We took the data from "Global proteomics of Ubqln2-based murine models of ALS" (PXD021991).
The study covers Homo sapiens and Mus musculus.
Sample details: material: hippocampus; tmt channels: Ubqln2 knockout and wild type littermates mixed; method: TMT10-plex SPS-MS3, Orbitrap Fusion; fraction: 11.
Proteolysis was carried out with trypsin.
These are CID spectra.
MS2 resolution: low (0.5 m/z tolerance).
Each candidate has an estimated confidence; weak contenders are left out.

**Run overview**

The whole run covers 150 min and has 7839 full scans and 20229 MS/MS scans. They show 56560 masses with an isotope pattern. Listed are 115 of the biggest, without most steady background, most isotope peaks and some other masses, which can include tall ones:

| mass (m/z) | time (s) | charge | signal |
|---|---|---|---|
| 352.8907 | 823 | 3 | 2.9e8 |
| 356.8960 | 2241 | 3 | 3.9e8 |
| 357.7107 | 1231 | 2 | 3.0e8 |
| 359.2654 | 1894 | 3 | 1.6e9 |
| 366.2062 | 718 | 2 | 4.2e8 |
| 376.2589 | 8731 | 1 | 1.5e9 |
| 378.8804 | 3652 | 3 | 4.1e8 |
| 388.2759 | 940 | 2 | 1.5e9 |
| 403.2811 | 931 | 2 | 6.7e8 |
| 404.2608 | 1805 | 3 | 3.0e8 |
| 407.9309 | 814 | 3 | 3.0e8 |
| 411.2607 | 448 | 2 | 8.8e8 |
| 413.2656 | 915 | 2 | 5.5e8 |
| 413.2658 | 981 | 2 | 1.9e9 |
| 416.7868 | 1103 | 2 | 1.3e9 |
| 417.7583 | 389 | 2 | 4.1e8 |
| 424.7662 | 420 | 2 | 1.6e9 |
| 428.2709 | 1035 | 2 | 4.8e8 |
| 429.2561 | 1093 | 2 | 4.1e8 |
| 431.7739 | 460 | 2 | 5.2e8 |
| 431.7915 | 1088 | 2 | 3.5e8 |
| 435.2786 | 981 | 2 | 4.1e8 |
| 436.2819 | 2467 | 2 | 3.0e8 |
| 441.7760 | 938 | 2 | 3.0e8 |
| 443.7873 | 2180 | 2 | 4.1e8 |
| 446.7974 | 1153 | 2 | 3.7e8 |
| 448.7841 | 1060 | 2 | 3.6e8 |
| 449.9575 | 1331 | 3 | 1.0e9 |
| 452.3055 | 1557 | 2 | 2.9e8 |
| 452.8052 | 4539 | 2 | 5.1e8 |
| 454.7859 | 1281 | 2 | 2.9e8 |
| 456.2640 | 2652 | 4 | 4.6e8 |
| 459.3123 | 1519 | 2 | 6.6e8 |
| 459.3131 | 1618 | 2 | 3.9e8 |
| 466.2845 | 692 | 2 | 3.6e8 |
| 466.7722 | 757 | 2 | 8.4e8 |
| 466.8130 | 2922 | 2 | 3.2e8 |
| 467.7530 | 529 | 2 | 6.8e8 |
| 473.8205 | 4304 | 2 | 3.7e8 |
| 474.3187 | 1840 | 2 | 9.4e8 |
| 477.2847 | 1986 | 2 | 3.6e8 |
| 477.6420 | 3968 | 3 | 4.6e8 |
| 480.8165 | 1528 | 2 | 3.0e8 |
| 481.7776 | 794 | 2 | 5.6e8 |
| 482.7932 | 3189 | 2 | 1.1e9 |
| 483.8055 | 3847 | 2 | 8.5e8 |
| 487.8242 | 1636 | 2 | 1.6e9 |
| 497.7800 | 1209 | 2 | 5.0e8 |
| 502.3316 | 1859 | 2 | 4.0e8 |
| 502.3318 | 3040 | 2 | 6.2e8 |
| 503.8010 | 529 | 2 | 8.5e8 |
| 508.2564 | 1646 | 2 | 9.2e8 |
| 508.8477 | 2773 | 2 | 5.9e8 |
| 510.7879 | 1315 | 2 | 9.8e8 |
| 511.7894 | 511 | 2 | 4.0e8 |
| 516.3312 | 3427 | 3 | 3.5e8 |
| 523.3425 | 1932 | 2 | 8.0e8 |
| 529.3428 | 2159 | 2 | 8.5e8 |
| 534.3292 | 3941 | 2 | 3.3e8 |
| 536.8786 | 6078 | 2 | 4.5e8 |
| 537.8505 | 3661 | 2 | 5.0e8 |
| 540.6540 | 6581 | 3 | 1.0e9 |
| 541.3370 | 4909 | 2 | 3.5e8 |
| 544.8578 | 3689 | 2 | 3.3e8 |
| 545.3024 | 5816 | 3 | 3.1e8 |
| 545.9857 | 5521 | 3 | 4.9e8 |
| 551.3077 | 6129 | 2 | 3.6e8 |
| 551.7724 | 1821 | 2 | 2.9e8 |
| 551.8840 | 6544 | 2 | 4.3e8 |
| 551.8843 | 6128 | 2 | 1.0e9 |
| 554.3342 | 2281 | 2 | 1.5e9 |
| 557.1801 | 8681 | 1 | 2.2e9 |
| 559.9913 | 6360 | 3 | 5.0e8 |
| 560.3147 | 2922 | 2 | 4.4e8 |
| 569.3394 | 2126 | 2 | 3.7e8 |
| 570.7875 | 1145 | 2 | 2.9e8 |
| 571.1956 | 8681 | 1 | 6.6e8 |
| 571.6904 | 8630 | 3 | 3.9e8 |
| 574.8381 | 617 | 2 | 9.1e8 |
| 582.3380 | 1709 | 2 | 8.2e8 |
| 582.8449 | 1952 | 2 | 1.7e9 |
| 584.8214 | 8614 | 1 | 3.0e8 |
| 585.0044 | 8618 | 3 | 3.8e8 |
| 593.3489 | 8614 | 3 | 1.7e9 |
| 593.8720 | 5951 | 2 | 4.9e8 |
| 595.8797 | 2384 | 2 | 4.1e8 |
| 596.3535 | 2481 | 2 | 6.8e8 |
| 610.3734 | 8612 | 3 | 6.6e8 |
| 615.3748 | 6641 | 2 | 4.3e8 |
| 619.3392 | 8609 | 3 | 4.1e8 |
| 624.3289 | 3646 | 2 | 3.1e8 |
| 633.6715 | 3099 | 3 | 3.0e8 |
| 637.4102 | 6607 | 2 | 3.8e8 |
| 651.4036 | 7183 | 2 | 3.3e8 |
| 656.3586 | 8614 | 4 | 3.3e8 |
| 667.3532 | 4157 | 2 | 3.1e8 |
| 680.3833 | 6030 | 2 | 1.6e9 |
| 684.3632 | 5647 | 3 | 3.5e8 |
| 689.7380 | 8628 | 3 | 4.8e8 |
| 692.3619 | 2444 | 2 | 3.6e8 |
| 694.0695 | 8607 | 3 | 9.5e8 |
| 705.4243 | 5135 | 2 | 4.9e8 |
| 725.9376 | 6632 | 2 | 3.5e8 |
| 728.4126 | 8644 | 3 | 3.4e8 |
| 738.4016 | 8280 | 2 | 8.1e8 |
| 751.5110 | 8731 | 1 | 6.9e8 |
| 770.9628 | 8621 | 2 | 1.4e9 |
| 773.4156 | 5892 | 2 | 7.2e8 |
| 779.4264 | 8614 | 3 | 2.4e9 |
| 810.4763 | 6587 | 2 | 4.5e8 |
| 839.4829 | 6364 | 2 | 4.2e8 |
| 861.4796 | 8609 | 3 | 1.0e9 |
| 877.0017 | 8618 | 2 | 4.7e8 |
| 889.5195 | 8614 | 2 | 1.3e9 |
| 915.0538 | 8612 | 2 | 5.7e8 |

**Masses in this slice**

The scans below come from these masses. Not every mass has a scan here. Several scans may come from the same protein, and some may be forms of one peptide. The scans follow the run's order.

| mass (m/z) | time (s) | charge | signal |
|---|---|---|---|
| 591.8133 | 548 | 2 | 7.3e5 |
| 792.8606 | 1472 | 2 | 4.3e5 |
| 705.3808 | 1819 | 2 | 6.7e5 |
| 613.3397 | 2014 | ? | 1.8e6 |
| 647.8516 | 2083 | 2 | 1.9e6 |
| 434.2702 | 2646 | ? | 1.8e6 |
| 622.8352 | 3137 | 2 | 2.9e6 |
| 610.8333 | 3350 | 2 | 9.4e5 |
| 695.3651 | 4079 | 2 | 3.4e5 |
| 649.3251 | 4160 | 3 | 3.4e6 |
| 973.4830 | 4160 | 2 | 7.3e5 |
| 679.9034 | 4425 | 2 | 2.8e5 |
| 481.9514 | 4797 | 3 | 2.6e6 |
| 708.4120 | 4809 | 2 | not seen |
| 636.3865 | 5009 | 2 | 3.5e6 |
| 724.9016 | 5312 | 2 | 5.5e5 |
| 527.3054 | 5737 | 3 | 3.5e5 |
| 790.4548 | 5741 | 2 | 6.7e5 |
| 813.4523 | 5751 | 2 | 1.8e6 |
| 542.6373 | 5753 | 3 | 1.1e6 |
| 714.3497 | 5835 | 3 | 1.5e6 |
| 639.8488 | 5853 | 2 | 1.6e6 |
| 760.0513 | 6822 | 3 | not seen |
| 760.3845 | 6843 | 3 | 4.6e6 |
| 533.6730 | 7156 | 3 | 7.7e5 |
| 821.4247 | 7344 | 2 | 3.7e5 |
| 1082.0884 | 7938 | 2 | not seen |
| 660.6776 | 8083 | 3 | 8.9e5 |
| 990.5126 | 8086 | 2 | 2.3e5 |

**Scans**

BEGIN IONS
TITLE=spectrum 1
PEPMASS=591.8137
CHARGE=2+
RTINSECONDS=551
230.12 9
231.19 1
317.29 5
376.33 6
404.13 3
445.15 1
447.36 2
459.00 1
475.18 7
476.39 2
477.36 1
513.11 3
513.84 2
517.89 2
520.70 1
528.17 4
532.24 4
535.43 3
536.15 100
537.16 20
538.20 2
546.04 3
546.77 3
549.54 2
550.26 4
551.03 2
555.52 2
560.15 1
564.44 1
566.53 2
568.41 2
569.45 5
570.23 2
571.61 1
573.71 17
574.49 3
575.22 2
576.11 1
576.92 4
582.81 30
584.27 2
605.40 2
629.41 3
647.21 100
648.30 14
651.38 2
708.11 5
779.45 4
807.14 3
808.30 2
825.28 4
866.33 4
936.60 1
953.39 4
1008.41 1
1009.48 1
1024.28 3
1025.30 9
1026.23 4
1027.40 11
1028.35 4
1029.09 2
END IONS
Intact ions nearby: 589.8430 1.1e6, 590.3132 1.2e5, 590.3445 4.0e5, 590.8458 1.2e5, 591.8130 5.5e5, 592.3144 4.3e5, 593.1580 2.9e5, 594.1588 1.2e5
Match: [TMT6plex]-SSAGDC[Carbamidomethyl]K[TMT6plex] (99%)
From: Disintegrin and metalloproteinase domain-containing protein 11 (Adam11, Q9R1V4)
Fragment assignments:
ion	m/z
b1	317.29
b2	404.13
b3	475.18
b4	532.24
y2	536.15
y2 13C	537.16
prec-H2O²⁺	582.81
b5	647.21
b5 13C	648.30
b6	807.14
b6 13C	808.30
y6	866.33

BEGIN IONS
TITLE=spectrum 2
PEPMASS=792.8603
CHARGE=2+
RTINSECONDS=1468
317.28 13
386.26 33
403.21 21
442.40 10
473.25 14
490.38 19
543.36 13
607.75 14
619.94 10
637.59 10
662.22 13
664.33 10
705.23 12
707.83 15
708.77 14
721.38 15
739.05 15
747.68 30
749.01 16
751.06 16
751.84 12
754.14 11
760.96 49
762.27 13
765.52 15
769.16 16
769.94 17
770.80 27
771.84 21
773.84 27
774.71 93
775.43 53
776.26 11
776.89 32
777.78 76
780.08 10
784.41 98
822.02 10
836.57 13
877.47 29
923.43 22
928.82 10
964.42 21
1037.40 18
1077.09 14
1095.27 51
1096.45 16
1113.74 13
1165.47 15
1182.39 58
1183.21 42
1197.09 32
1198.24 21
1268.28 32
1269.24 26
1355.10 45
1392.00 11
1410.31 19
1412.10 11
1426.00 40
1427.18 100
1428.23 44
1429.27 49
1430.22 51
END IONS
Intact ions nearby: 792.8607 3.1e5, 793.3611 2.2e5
Match: [TMT6plex]-SAC[Carbamidomethyl]NSQSMSPMR (99%)
From: Growth factor receptor-bound protein 14 (Grb14, Q9JLM9)
Fragment assignments:
ion	m/z
b1	317.28
y3	403.21
y4	490.38
b4	662.22
a5	721.38
b5	749.01
b6	877.47
y8	923.43
b7	964.42
y9	1037.40
b8	1095.27
b8 13C	1096.45
b9-NH3	1165.47
b9	1182.39
b9 13C	1183.21
y10	1197.09
y10 13C	1198.24
y11	1268.28
y11 13C	1269.24
b11	1410.31

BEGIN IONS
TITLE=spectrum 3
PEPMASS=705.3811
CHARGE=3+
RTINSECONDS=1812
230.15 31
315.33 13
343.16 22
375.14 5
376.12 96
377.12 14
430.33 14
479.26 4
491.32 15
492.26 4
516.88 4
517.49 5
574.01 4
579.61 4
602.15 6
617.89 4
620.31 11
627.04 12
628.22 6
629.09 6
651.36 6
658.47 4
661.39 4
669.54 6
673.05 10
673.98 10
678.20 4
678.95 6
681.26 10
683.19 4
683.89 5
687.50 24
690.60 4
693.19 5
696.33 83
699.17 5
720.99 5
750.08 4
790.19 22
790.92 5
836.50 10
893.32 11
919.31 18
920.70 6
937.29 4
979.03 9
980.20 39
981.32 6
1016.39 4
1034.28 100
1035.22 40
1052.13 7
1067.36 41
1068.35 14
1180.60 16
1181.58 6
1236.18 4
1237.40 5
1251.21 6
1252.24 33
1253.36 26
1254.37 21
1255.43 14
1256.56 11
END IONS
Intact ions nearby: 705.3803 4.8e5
Match: unassigned

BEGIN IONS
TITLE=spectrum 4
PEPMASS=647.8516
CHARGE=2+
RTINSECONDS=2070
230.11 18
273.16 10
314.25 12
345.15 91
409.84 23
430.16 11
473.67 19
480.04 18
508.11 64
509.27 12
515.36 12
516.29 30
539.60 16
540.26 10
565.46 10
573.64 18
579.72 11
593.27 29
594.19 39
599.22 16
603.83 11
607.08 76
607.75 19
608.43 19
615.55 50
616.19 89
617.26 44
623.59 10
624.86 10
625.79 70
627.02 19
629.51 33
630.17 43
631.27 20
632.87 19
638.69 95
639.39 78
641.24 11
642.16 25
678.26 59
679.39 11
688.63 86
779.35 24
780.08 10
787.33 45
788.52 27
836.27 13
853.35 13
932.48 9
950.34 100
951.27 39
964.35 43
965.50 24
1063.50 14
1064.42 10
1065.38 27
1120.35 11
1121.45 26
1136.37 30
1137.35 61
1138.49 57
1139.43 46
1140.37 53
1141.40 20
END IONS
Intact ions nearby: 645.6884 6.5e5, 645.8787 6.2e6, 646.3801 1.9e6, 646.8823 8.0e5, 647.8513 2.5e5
Match: [TMT6plex]-DYVATGQVGR (99%)
From: Echinoderm microtubule-associated protein-like 6 (Eml6, Q5SQM0) (or a close relative)
Fragment assignments:
ion	m/z
b1	345.15
a2	480.04
b2	508.11
b2 13C	509.27
y5	516.29
y6-H2O	599.22
b3	607.08
y6	617.26
prec-H2O²⁺	638.69
b4	678.26
b4 13C	679.39
b5	779.35
y8	787.33
y8 13C	788.52
b6	836.27
y9-H2O	932.48
y9	950.34
y9 13C	951.27
b7	964.35
b7 13C	965.50
b8	1063.50
b8 13C	1064.42
b9	1120.35

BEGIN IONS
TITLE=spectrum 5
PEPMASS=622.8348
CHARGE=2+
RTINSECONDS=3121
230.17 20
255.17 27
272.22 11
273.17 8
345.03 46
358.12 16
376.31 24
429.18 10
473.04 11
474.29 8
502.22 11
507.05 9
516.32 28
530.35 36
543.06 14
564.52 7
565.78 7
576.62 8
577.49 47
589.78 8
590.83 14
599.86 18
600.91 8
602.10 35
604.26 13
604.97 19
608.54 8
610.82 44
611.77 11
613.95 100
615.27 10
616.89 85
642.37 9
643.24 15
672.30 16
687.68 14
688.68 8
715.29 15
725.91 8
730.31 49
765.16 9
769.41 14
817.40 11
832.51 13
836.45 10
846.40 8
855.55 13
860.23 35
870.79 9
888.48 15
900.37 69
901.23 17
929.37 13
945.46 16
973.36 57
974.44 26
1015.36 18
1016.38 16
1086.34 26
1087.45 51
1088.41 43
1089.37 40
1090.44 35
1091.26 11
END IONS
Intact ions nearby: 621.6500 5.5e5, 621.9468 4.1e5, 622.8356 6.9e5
Match: [TMT6plex]-DGQIGC[Carbamidomethyl]LPR (98%)
From: CCN family member 3 (Ccn3, Q64299)
Fragment assignments:
ion	m/z
b1	345.03
y6²⁺	358.12
a3	502.22
y5	602.10
prec-H2O²⁺	613.95
a4	615.27
b4	643.24
a5	672.30
y6	715.29
b6	860.23
y8	900.37
y8 13C	901.23
b7	973.36
b7 13C	974.44

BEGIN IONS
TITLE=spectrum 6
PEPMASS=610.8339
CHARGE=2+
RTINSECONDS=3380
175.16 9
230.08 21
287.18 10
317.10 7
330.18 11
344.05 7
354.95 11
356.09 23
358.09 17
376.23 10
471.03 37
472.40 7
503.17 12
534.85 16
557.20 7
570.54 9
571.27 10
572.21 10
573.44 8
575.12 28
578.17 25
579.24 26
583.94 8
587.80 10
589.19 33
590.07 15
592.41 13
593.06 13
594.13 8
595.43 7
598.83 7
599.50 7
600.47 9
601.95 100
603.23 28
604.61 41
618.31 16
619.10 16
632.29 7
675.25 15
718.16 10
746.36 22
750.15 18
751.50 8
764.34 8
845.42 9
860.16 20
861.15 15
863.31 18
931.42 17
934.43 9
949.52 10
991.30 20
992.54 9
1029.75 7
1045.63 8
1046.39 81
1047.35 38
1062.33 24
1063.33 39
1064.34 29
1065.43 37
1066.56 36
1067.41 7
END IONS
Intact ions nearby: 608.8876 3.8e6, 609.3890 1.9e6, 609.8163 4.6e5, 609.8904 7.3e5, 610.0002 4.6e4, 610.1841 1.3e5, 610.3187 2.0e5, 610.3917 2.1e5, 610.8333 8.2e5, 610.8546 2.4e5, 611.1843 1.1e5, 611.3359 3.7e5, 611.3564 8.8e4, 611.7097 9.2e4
Match: [TMT6plex]-GALFGANAN[Deamidated]R (98%)
From: V-type proton ATPase subunit E 1 (Atp6v1e1, P50518)
Fragment assignments:
ion	m/z
b1	287.18
a2	330.18
y3-NH3	344.05
b2	358.09
b3	471.03
prec-H2O²⁺	601.95
y6	603.23
b4	618.31
b5	675.25
b6	746.36
y7	750.15
y8	863.31
b8	931.42
y9	934.43
b9	1046.39
b9 13C	1047.35

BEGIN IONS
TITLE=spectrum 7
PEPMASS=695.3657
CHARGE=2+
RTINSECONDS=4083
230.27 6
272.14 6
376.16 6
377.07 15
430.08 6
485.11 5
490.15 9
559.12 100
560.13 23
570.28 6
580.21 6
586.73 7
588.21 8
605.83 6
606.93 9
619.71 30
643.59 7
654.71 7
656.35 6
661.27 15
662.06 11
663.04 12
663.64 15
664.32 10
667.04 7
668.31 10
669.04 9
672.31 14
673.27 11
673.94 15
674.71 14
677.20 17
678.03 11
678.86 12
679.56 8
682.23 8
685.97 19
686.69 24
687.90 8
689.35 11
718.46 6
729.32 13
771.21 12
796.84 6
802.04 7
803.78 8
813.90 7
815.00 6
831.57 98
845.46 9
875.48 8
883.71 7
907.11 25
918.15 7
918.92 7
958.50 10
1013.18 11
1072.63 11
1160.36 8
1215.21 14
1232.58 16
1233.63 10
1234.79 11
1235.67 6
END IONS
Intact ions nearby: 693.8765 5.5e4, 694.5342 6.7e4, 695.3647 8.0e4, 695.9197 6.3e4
Match: [TMT6plex]-FIEPDSPAER (99%)
From: Glutamate receptor interacting protein 2 (Grip2, G3XA20)
Fragment assignments:
ion	m/z
b1	377.07
b2	490.15
y5	559.12
y5 13C	560.13
y6-H2O	656.35
y6	673.94
y7	771.21
b5	831.57
b6	918.15
y9	1013.18

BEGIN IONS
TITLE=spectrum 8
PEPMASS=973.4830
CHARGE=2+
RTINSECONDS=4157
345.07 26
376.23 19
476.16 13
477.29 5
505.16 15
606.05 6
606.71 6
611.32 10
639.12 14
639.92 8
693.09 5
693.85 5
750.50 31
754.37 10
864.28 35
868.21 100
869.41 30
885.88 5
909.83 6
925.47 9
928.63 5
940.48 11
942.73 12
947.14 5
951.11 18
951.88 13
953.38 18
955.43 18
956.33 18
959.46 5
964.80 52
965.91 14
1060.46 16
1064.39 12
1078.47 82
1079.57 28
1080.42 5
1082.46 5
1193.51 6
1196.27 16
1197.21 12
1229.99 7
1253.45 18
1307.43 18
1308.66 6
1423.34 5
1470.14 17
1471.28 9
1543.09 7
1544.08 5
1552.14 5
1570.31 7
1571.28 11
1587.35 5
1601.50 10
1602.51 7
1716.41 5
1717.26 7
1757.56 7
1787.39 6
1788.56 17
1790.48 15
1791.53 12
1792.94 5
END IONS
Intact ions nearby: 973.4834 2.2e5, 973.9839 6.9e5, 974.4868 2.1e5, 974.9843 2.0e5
Match: [TMT6plex]-DMYNDTLNGSTEK[TMT6plex] (99%)
From: Isoform 6 of KH domain-containing RNA-binding protein QKI (Qki, Q9QYS9-6) (or a close relative)
Fragment assignments:
ion	m/z
b1	345.07
y1	376.23
b2	476.16
b2 13C	477.29
y2	505.16
y3	606.05
a3	611.32
b3	639.12
y4	693.09
y5	750.50
y6	864.28
b5	868.21
b6-H2O	951.11
y7-H2O	959.46
prec-H2O²⁺	964.80
y8-H2O	1060.46
b7-H2O	1064.39
y8	1078.47
y8 13C	1079.57
b7	1082.46
y9	1193.51
b8	1196.27
b8 13C	1197.21
b9	1253.45
y10	1307.43
b11-H2O	1423.34
y12	1601.50
y12 13C	1602.51

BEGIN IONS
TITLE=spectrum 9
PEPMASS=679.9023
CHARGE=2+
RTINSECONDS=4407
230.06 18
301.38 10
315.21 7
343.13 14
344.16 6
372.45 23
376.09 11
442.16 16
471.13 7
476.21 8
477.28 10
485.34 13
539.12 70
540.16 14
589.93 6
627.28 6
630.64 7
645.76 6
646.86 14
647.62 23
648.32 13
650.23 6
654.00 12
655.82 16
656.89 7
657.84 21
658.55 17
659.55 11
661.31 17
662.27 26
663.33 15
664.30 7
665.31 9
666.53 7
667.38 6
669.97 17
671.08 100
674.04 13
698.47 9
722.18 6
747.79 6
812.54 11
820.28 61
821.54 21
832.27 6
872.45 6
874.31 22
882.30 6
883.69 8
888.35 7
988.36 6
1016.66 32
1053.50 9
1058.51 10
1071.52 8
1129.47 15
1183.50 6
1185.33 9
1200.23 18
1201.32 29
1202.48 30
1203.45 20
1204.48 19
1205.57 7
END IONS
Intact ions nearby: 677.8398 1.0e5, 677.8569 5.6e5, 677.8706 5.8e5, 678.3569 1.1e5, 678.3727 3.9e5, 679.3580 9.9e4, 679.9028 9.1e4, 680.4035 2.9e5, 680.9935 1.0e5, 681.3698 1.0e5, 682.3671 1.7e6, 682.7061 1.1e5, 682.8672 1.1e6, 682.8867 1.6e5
Match: [TMT6plex]-IQNLNASTIR (99%)
From: F-box/WD repeat-containing protein 5 (Fbxw5, Q9QXW2)
Fragment assignments:
ion	m/z
a1	315.21
b1	343.13
b2	471.13
y4	476.21
y6	661.31
prec-H2O²⁺	671.08
b4	698.47
b5	812.54
b6	883.69
y8	888.35
y9	1016.66
b8-H2O	1053.50
b8	1071.52

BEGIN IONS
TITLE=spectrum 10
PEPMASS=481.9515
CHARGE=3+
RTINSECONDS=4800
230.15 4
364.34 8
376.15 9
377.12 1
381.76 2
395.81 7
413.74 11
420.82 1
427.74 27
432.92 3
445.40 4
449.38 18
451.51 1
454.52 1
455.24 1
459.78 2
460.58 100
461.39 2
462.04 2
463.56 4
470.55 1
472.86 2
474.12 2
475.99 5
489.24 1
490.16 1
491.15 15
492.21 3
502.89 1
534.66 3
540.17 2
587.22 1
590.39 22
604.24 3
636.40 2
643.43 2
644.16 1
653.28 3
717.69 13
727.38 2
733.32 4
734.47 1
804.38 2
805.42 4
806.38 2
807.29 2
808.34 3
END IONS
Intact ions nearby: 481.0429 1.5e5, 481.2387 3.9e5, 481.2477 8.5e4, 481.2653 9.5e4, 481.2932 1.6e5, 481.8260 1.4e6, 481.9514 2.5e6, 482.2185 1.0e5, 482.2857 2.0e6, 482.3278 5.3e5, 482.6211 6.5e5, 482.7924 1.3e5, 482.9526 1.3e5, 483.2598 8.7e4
Match: [TMT6plex]-M[Oxidation]LNIHVDK[TMT6plex] (99%)
From: WD repeat-containing protein 47 (Wdr47, Q8CGF6)
Fragment assignments:
ion	m/z
y4²⁺	364.34
y1	376.15
b5²⁺	427.74
prec-H2O³⁺	475.99
y2	491.15
y2 13C	492.21
y3	590.39
b3	604.24

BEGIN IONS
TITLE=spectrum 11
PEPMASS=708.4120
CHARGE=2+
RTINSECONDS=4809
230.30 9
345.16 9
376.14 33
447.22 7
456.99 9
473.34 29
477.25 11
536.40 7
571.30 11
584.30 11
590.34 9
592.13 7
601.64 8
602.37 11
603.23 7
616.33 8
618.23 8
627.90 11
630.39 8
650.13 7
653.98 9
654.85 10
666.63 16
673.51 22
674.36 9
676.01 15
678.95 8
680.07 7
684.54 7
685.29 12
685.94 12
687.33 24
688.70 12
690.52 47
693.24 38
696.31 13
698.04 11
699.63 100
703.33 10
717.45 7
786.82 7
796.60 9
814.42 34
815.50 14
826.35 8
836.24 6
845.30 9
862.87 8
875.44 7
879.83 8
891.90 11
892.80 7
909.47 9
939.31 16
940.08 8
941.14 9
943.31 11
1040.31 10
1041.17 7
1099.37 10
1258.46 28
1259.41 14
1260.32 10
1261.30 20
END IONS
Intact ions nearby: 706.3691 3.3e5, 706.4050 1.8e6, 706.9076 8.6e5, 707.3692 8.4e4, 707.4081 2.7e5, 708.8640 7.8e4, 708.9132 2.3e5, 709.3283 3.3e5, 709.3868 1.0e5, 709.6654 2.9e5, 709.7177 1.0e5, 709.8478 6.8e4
Match: [TMT6plex]-DLLQDEPK[TMT6plex] (98%)
From: Vacuolar protein sorting-associated protein 37D (Vps37d, Q810I0)
Fragment assignments:
ion	m/z
b1	345.16
y1	376.14
y2	473.34
y7²⁺	536.40
b3	571.30
y3-H2O	584.30
y3	602.37
prec-H2O²⁺	699.63
y4	717.45
b5	814.42
b5 13C	815.50
y5	845.30
b6	943.31

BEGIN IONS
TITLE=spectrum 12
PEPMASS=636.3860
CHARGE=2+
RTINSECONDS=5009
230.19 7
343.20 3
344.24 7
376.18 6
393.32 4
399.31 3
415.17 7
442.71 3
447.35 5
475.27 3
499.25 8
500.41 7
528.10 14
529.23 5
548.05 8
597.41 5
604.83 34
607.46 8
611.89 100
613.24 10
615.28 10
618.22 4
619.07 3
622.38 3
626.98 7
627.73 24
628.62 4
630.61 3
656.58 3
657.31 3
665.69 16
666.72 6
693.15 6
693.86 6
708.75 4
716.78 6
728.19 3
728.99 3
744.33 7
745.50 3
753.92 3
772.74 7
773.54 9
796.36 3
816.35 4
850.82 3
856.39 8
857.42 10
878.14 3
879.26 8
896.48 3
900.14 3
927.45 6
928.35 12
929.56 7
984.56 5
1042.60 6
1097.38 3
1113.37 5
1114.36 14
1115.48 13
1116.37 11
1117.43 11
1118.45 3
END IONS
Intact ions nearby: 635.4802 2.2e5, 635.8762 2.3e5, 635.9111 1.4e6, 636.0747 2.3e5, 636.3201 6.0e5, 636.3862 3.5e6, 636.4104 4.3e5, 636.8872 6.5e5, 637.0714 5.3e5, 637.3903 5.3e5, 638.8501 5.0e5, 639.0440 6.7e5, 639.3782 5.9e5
Match: [TMT6plex]-NALSLQAGLR (99%)
From: Voltage-dependent L-type calcium channel subunit alpha-1C (Cacna1c, Q01815)
Fragment assignments:
ion	m/z
b1	344.24
b2	415.17
b3	528.10
b3 13C	529.23
b4-H2O	597.41
b4	615.28
y6	657.31
y7	744.33
y7 13C	745.50
b6	856.39
y8	857.42
b7	927.45
y9	928.35
b8	984.56

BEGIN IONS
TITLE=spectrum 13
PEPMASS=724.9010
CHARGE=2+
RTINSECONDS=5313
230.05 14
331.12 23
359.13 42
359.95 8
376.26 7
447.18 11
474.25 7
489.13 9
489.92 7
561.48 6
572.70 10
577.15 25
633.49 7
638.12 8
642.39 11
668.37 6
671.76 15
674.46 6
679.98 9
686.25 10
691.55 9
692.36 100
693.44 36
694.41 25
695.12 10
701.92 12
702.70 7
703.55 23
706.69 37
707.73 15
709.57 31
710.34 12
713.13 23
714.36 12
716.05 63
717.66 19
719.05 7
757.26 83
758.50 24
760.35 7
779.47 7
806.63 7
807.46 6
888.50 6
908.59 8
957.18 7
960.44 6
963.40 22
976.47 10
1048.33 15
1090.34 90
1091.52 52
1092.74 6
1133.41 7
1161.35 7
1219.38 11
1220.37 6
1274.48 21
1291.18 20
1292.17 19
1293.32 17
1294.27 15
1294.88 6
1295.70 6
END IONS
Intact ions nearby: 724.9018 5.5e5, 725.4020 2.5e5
Match: [TMT6plex]-EPVSDYQILR (98%)
From: Transcription initiation factor TFIID subunit 8 (Taf8, Q9EQH4)
Fragment assignments:
ion	m/z
a1	331.12
b1	359.13
b1 13C	359.95
b4	642.39
y5	692.36
y5 13C	693.44
prec-H2O²⁺	716.05
b5	757.26
y8-NH3	976.47
b7	1048.33
y9	1090.34
y9 13C	1091.52
a8	1133.41
b8	1161.35
b9	1274.48

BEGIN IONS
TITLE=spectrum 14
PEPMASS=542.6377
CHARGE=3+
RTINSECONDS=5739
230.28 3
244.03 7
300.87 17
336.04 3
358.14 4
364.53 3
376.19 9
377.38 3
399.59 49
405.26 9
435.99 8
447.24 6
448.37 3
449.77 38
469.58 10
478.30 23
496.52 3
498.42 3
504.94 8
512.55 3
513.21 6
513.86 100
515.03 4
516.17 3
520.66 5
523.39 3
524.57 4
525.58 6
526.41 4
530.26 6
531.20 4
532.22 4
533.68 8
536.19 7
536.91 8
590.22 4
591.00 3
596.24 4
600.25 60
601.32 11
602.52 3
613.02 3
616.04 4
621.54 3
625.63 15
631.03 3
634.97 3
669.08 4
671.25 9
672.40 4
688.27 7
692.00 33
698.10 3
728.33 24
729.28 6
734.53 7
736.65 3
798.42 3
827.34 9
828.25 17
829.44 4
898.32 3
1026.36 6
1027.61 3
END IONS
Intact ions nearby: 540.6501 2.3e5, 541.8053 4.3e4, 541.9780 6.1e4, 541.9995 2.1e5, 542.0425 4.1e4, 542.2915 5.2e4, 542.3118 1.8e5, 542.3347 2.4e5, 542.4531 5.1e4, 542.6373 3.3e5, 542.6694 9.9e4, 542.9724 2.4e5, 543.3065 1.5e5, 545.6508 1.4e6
Match: [TMT6plex]-QSWGPLGAPTQVR (99%)
From: Coiled-coil domain-containing protein 22 (Ccdc22, Q9JIG7)
Fragment assignments:
ion	m/z
y5²⁺	300.87
b1	358.14
b6²⁺	449.77
y9²⁺ or b7-H2O²⁺	469.58
b7²⁺	478.30
y10²⁺	498.42
b8-H2O²⁺	504.94
b8²⁺	513.86
prec-H2O³⁺	536.91
y5	600.25
y5 13C	601.32
y12²⁺	634.97
y6 or b4-NH3	671.25
b4	688.27
y7	728.33
y7 13C	729.28
b6	898.32
b8	1026.36

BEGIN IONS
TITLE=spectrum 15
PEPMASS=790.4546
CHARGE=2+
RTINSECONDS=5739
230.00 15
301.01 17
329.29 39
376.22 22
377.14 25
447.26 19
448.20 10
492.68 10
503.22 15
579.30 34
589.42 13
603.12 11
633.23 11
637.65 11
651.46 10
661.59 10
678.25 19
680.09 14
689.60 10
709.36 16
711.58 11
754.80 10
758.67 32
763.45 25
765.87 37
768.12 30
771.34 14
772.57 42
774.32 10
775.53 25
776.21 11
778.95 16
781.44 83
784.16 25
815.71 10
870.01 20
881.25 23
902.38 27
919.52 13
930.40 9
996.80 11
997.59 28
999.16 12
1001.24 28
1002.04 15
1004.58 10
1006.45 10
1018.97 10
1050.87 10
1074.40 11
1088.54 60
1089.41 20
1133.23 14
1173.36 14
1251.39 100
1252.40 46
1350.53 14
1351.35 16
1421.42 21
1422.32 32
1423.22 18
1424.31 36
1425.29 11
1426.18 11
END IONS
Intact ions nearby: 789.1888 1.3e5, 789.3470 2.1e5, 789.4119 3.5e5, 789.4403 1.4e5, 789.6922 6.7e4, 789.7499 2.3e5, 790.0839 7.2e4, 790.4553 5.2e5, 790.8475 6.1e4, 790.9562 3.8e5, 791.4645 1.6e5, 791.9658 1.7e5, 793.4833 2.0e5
Match: [TMT6plex]-VYSVNNVSVITR (90%)
From: Ankyrin repeat domain-containing protein 13A (Ankrd13a, Q80UP5)
Fragment assignments:
ion	m/z
a1	301.01
b1	329.29
b3	579.30
b4	678.25
y7-NH3	771.34
b5-H2O	774.32
b5-NH3	775.53
prec-H2O²⁺	781.44
y8	902.38
b8-H2O	1074.40
y10	1088.54
y10 13C	1089.41
y11	1251.39
y11 13C	1252.40

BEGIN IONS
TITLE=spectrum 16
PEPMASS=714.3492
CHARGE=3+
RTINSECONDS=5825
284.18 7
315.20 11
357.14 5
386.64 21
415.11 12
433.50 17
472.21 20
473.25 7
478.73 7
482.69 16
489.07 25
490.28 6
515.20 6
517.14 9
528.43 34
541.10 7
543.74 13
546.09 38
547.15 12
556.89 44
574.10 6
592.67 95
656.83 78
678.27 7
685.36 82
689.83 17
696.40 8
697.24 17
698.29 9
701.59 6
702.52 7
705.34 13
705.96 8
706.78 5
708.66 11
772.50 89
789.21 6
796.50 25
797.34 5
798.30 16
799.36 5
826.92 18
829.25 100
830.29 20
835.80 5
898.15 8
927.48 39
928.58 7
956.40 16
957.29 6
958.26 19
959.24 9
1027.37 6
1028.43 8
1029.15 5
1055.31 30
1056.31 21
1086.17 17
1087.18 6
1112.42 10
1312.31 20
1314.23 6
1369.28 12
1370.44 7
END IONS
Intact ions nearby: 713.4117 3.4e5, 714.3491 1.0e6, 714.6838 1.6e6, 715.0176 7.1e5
Match: [TMT6plex]-ELPQVC[Carbamidomethyl]VGAEGPEGPGC[Carbamidomethyl]R (99%)
From: Mitogen-activated protein kinase kinase kinase kinase 2 (Map4k2, Q61161)
Fragment assignments:
ion	m/z
y7²⁺	386.64
y8²⁺	415.11
b2	472.21
b2 13C	473.25
y4	489.07
y10²⁺	515.20
b7²⁺	528.43
a3	541.10
y11²⁺	543.74
y5	546.09
y5 13C	547.15
b8²⁺	556.89
b9²⁺	592.67
b10²⁺	656.83
b11²⁺	685.36
b4	697.24
b4 13C	698.29
y7	772.50
b13-H2O²⁺	789.21
b5	796.50
b5 13C	797.34
b13²⁺	798.30
b14²⁺	826.92
y8	829.25
y8 13C	830.29
b6	956.40
b6 13C	957.29
y9	958.26
y9 13C	959.24
a7	1027.37
y10	1029.15
b7	1055.31
b7 13C	1056.31
y11	1086.17
y11 13C	1087.18
b8	1112.42
b10	1312.31

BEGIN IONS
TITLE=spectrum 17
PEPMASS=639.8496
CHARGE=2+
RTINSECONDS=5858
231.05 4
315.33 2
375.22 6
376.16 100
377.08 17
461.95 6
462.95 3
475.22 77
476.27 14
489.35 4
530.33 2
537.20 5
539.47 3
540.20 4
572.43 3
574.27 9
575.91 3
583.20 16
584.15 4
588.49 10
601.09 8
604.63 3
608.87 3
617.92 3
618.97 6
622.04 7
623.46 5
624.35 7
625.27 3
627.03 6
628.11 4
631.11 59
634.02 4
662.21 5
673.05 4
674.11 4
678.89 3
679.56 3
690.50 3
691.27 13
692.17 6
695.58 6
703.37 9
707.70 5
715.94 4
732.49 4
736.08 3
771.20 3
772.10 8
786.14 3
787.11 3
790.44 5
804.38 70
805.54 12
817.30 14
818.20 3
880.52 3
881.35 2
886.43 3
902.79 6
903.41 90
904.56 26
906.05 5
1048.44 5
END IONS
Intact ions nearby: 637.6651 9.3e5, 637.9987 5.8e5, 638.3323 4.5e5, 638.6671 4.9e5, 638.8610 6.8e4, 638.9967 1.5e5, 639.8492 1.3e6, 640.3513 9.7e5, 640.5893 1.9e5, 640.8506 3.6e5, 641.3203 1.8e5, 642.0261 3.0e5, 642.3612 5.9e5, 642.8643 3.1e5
Match: [Acetyl]-ASNFNDIVK[TMT6plex] (99%)
From: Docking protein 6 (Dok6, Q2MHE5) (or a close relative)
Fragment assignments:
ion	m/z
y1	376.16
y1 13C	377.08
y2	475.22
y2 13C	476.27
y8-H2O²⁺	574.27
y8²⁺	583.20
y3	588.49
prec-H2O²⁺	631.11
b6	691.27
b6 13C	692.17
y4	703.37
b7	804.38
b7 13C	805.54
y5	817.30
y5 13C	818.20
b8-NH3	886.43
b8	903.41
b8 13C	904.56

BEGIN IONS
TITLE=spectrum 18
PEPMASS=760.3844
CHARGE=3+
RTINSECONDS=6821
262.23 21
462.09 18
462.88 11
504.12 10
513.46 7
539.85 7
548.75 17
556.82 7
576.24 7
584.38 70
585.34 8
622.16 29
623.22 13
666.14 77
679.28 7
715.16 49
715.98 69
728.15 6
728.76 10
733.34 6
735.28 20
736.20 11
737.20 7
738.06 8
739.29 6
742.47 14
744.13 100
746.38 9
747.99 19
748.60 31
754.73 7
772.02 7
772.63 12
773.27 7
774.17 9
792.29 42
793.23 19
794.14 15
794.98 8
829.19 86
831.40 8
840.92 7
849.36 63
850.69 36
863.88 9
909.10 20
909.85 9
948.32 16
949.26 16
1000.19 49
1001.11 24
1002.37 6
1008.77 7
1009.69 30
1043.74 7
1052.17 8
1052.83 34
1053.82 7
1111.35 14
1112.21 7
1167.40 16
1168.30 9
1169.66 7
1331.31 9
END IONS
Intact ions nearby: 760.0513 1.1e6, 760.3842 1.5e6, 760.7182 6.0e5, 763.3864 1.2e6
Match: [TMT6plex]-TFQSTSSGAAYVGGIC[Carbamidomethyl]SLSR with an M+1 precursor (99%)
From: Disintegrin and metalloproteinase domain-containing protein 11 (Adam11, Q9R1V4)
Fragment assignments:
ion	m/z
y2	262.23
y4	462.09
b9²⁺	548.75
b10²⁺	584.38
y5	622.16
y5 13C	623.22
b11²⁺	666.14
b12²⁺	715.16
y6	735.28
y6 13C	736.20
b13²⁺	744.13
b14²⁺	772.63
y7-H2O	774.17
y7	792.29
b15²⁺	829.19
y8-H2O	831.40
y8	849.36
b16²⁺	909.10
y9	948.32
b18-H2O²⁺	1000.19
b18²⁺	1008.77
b19²⁺	1052.83
y10	1111.35
y10 13C	1112.21
b10	1167.40
b10 13C	1168.30

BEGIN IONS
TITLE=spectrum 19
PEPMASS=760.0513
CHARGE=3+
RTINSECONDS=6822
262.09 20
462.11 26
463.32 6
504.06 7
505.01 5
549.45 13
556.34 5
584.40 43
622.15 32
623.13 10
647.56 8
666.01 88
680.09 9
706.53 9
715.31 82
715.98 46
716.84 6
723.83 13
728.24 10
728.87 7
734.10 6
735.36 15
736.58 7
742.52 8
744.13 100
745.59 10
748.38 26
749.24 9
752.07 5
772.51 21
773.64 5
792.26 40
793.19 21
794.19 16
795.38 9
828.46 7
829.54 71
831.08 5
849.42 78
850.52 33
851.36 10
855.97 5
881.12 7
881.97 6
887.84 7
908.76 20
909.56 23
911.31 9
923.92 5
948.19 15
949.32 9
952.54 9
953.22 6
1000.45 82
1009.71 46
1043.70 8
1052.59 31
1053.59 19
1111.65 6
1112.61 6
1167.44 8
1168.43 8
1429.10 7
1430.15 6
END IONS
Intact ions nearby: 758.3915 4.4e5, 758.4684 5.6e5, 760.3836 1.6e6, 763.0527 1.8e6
Match: [TMT6plex]-TFQSTSSGAAYVGGIC[Carbamidomethyl]SLSR (99%)
From: Disintegrin and metalloproteinase domain-containing protein 11 (Adam11, Q9R1V4)
Fragment assignments:
ion	m/z
y2	262.09
y4	462.11
y10²⁺	556.34
b10²⁺	584.40
y5	622.15
y5 13C	623.13
b11²⁺	666.01
b12-H2O²⁺	706.53
b12²⁺	715.31
y6	735.36
y15²⁺	742.52
b13²⁺	744.13
b14²⁺	772.51
y7	792.26
y8	849.42
y8 13C	850.52
b16²⁺	908.76
y9	948.19
y9 13C	949.32
b17²⁺	952.54
b19-H2O²⁺	1043.70
b19²⁺	1052.59
y10	1111.65
y10 13C	1112.61
b10	1167.44

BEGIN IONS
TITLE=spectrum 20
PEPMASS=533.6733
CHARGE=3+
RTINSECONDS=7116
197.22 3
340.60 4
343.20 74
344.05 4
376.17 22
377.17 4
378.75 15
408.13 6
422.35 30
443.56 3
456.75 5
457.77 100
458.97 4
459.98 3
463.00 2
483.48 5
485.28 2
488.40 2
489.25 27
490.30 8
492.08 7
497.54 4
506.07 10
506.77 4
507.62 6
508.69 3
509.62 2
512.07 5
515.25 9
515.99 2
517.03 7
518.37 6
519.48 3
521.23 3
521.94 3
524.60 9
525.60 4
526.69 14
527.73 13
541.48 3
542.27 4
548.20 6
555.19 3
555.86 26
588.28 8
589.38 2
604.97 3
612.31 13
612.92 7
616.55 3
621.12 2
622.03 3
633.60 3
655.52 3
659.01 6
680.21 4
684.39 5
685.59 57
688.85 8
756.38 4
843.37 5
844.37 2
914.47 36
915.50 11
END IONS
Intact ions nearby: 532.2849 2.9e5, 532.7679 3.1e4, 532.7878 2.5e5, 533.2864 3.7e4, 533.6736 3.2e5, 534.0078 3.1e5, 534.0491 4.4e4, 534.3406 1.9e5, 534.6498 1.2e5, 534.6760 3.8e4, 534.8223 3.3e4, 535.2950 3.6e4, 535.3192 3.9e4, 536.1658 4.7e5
Match: [TMT6plex]-LHSLYAPVIK[TMT6plex] (99%)
From: Phosphatidylinositol 3,4,5-trisphosphate-dependent Rac exchanger 1 protein (Prex1, Q69ZK0)
Fragment assignments:
ion	m/z
b1	343.20
y1	376.17
y1 13C	377.17
y5²⁺	378.75
b5²⁺	422.35
b6²⁺	457.77
y2	489.25
y2 13C	490.30
b7²⁺	506.07
b8²⁺	555.86
y3	588.28
y3 13C	589.38
b9²⁺	612.31
y4	685.59
y5	756.38
b5	843.37
b5 13C	844.37
b6	914.47
b6 13C	915.50

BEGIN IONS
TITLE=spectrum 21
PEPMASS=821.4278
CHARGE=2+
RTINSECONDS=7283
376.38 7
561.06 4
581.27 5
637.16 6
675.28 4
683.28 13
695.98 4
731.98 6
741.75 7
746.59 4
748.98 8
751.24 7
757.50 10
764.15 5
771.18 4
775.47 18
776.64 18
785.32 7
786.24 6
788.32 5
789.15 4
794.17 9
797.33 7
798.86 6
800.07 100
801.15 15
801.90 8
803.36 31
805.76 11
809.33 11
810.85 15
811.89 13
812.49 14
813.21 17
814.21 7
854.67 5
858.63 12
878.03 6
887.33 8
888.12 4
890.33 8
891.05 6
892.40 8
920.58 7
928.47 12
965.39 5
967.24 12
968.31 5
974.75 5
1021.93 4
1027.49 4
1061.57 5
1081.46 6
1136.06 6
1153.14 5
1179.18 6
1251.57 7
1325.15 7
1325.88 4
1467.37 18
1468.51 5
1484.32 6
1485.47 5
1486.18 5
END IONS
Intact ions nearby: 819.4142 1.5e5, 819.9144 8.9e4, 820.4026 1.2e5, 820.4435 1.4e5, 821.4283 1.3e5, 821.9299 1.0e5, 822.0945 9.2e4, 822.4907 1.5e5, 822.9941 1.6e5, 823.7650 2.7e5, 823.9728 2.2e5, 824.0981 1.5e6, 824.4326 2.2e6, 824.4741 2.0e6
Match: [TMT6plex]-STYC[Carbamidomethyl]LLNGLTDR (90%)
From: DNA-directed RNA polymerase II subunit RPB2 (Polr2b, Q8CFI7)
Fragment assignments:
ion	m/z
y5	561.06
b3	581.27
y6	675.28
y7-NH3	771.18
y7	788.32
prec-H2O²⁺	812.49
prec-NH3²⁺	813.21
b6	967.24
b6 13C	968.31
y9	1061.57
b7	1081.46
b9	1251.57
b11	1467.37
b11 13C	1468.51

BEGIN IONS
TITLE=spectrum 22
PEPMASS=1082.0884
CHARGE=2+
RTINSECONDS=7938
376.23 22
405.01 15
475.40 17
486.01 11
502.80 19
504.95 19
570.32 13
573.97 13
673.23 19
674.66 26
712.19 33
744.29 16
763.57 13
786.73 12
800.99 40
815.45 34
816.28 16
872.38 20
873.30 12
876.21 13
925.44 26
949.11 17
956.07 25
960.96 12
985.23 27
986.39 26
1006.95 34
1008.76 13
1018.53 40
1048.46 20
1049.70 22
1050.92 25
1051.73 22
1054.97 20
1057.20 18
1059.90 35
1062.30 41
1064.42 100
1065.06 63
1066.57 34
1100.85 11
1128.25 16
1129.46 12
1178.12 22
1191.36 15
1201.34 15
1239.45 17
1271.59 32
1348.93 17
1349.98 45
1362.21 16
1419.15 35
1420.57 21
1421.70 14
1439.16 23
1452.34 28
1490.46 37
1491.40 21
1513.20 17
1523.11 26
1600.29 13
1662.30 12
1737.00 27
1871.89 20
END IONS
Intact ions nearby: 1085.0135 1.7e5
Match: [TMT6plex]-GSEAVAAGLC[Carbamidomethyl]AGQC[Carbamidomethyl]ILK[TMT6plex] (98%)
From: Phosphatidylinositol 3,4,5-trisphosphate-dependent Rac exchanger 1 protein (Prex1, Q69ZK0)
Fragment assignments:
ion	m/z
y1	376.23
b4	573.97
b5	673.23
y10²⁺	674.66
b6	744.29
b7	815.45
b7 13C	816.28
b8 or y5-H2O	872.38
b9	985.23
y7	1018.53
y12	1490.46
y12 13C	1491.40

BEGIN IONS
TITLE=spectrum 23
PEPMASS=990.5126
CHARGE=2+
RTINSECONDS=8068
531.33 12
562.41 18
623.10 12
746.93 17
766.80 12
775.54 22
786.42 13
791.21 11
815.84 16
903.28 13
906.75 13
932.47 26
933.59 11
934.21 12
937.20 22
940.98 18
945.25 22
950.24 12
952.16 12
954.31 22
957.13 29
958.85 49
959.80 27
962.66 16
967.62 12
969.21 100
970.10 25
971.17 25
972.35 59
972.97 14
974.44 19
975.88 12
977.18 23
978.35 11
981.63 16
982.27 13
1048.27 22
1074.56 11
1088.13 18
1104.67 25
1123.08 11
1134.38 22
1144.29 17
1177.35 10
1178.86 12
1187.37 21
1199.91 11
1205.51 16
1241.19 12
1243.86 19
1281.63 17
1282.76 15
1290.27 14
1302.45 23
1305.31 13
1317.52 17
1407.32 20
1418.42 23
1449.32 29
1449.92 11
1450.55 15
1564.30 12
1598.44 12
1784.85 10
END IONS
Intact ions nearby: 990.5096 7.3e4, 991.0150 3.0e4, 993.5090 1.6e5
Match: [TMT6plex]-DADMLTGDEQIWK[TMT6plex] (99%)
From: Histone-lysine N-methyltransferase SMYD3 (Smyd3, Q9CWR2)
Fragment assignments:
ion	m/z
b3	531.33
y2	562.41
b5	775.54
y4-NH3	786.42
y5	932.47
y5 13C	933.59
prec-H2O²⁺	981.63
b8	1048.27
y7	1104.67
b9	1177.35
y8	1205.51
b11	1418.42
y10	1449.92

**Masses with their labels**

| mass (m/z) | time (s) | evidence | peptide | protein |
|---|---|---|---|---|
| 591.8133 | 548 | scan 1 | [TMT6plex]-SSAGDC[Carbamidomethyl]K[TMT6plex] | Adam11 |
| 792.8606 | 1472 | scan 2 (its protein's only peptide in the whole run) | [TMT6plex]-SAC[Carbamidomethyl]NSQSMSPMR | Grb14 (rests on one peptide) |
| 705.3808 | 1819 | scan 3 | no label | - |
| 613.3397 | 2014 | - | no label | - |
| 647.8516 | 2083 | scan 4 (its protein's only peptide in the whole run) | [TMT6plex]-DYVATGQVGR | Eml6 (or a close relative) (rests on one peptide) |
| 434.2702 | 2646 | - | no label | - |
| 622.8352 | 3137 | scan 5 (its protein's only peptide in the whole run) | [TMT6plex]-DGQIGC[Carbamidomethyl]LPR | Ccn3 (rests on one peptide) |
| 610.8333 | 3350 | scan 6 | [TMT6plex]-GALFGANAN[Deamidated]R | Atp6v1e1 |
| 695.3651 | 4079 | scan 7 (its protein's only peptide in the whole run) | [TMT6plex]-FIEPDSPAER | Grip2 (rests on one peptide) |
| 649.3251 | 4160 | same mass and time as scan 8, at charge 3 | [TMT6plex]-DMYNDTLNGSTEK[TMT6plex] | Qki (or a close relative) |
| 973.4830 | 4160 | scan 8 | [TMT6plex]-DMYNDTLNGSTEK[TMT6plex] | Qki (or a close relative) |
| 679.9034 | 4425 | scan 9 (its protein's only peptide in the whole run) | [TMT6plex]-IQNLNASTIR | Fbxw5 (rests on one peptide) |
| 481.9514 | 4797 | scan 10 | [TMT6plex]-M[Oxidation]LNIHVDK[TMT6plex] | Wdr47 |
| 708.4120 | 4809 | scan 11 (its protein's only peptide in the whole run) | [TMT6plex]-DLLQDEPK[TMT6plex] | Vps37d (rests on one peptide) |
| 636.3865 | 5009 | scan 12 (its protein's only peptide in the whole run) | [TMT6plex]-NALSLQAGLR | Cacna1c (rests on one peptide) |
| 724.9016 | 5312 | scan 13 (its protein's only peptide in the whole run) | [TMT6plex]-EPVSDYQILR | Taf8 (rests on one peptide) |
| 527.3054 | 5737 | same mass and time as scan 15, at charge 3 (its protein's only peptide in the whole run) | [TMT6plex]-VYSVNNVSVITR | Ankrd13a (rests on one peptide) |
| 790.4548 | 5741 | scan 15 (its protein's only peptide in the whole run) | [TMT6plex]-VYSVNNVSVITR | Ankrd13a (rests on one peptide) |
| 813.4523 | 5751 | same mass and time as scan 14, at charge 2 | [TMT6plex]-QSWGPLGAPTQVR | Ccdc22 |
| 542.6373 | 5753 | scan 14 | [TMT6plex]-QSWGPLGAPTQVR | Ccdc22 |
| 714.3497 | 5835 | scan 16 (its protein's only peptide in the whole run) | [TMT6plex]-ELPQVC[Carbamidomethyl]VGAEGPEGPGC[Carbamidomethyl]R | Map4k2 (rests on one peptide) |
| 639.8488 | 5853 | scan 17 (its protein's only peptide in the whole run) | [Acetyl]-ASNFNDIVK[TMT6plex] | Dok6 (or a close relative) (rests on one peptide) |
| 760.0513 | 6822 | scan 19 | [TMT6plex]-TFQSTSSGAAYVGGIC[Carbamidomethyl]SLSR | Adam11 |
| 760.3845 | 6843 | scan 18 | [TMT6plex]-TFQSTSSGAAYVGGIC[Carbamidomethyl]SLSR with an M+1 precursor | Adam11 |
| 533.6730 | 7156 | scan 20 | [TMT6plex]-LHSLYAPVIK[TMT6plex] | Prex1 |
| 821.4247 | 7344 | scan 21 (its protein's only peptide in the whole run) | [TMT6plex]-STYC[Carbamidomethyl]LLNGLTDR | Polr2b (rests on one peptide) |
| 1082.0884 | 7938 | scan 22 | [TMT6plex]-GSEAVAAGLC[Carbamidomethyl]AGQC[Carbamidomethyl]ILK[TMT6plex] | Prex1 |
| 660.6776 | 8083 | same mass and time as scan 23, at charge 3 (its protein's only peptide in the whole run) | [TMT6plex]-DADMLTGDEQIWK[TMT6plex] | Smyd3 (rests on one peptide) |
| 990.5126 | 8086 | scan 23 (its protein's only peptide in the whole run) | [TMT6plex]-DADMLTGDEQIWK[TMT6plex] | Smyd3 (rests on one peptide) |

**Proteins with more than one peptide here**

- Scans 1, 18 and 19: 2 peptides of Disintegrin and metalloproteinase domain-containing protein 11 (Adam11, Q9R1V4). These scans cover residues 338-357 and 391-397 of its 773 residues.
- Scans 20 and 22: 2 peptides of Phosphatidylinositol 3,4,5-trisphosphate-dependent Rac exchanger 1 protein (Prex1, Q69ZK0). These scans cover residues 516-525 and 732-748 of its 1650 residues.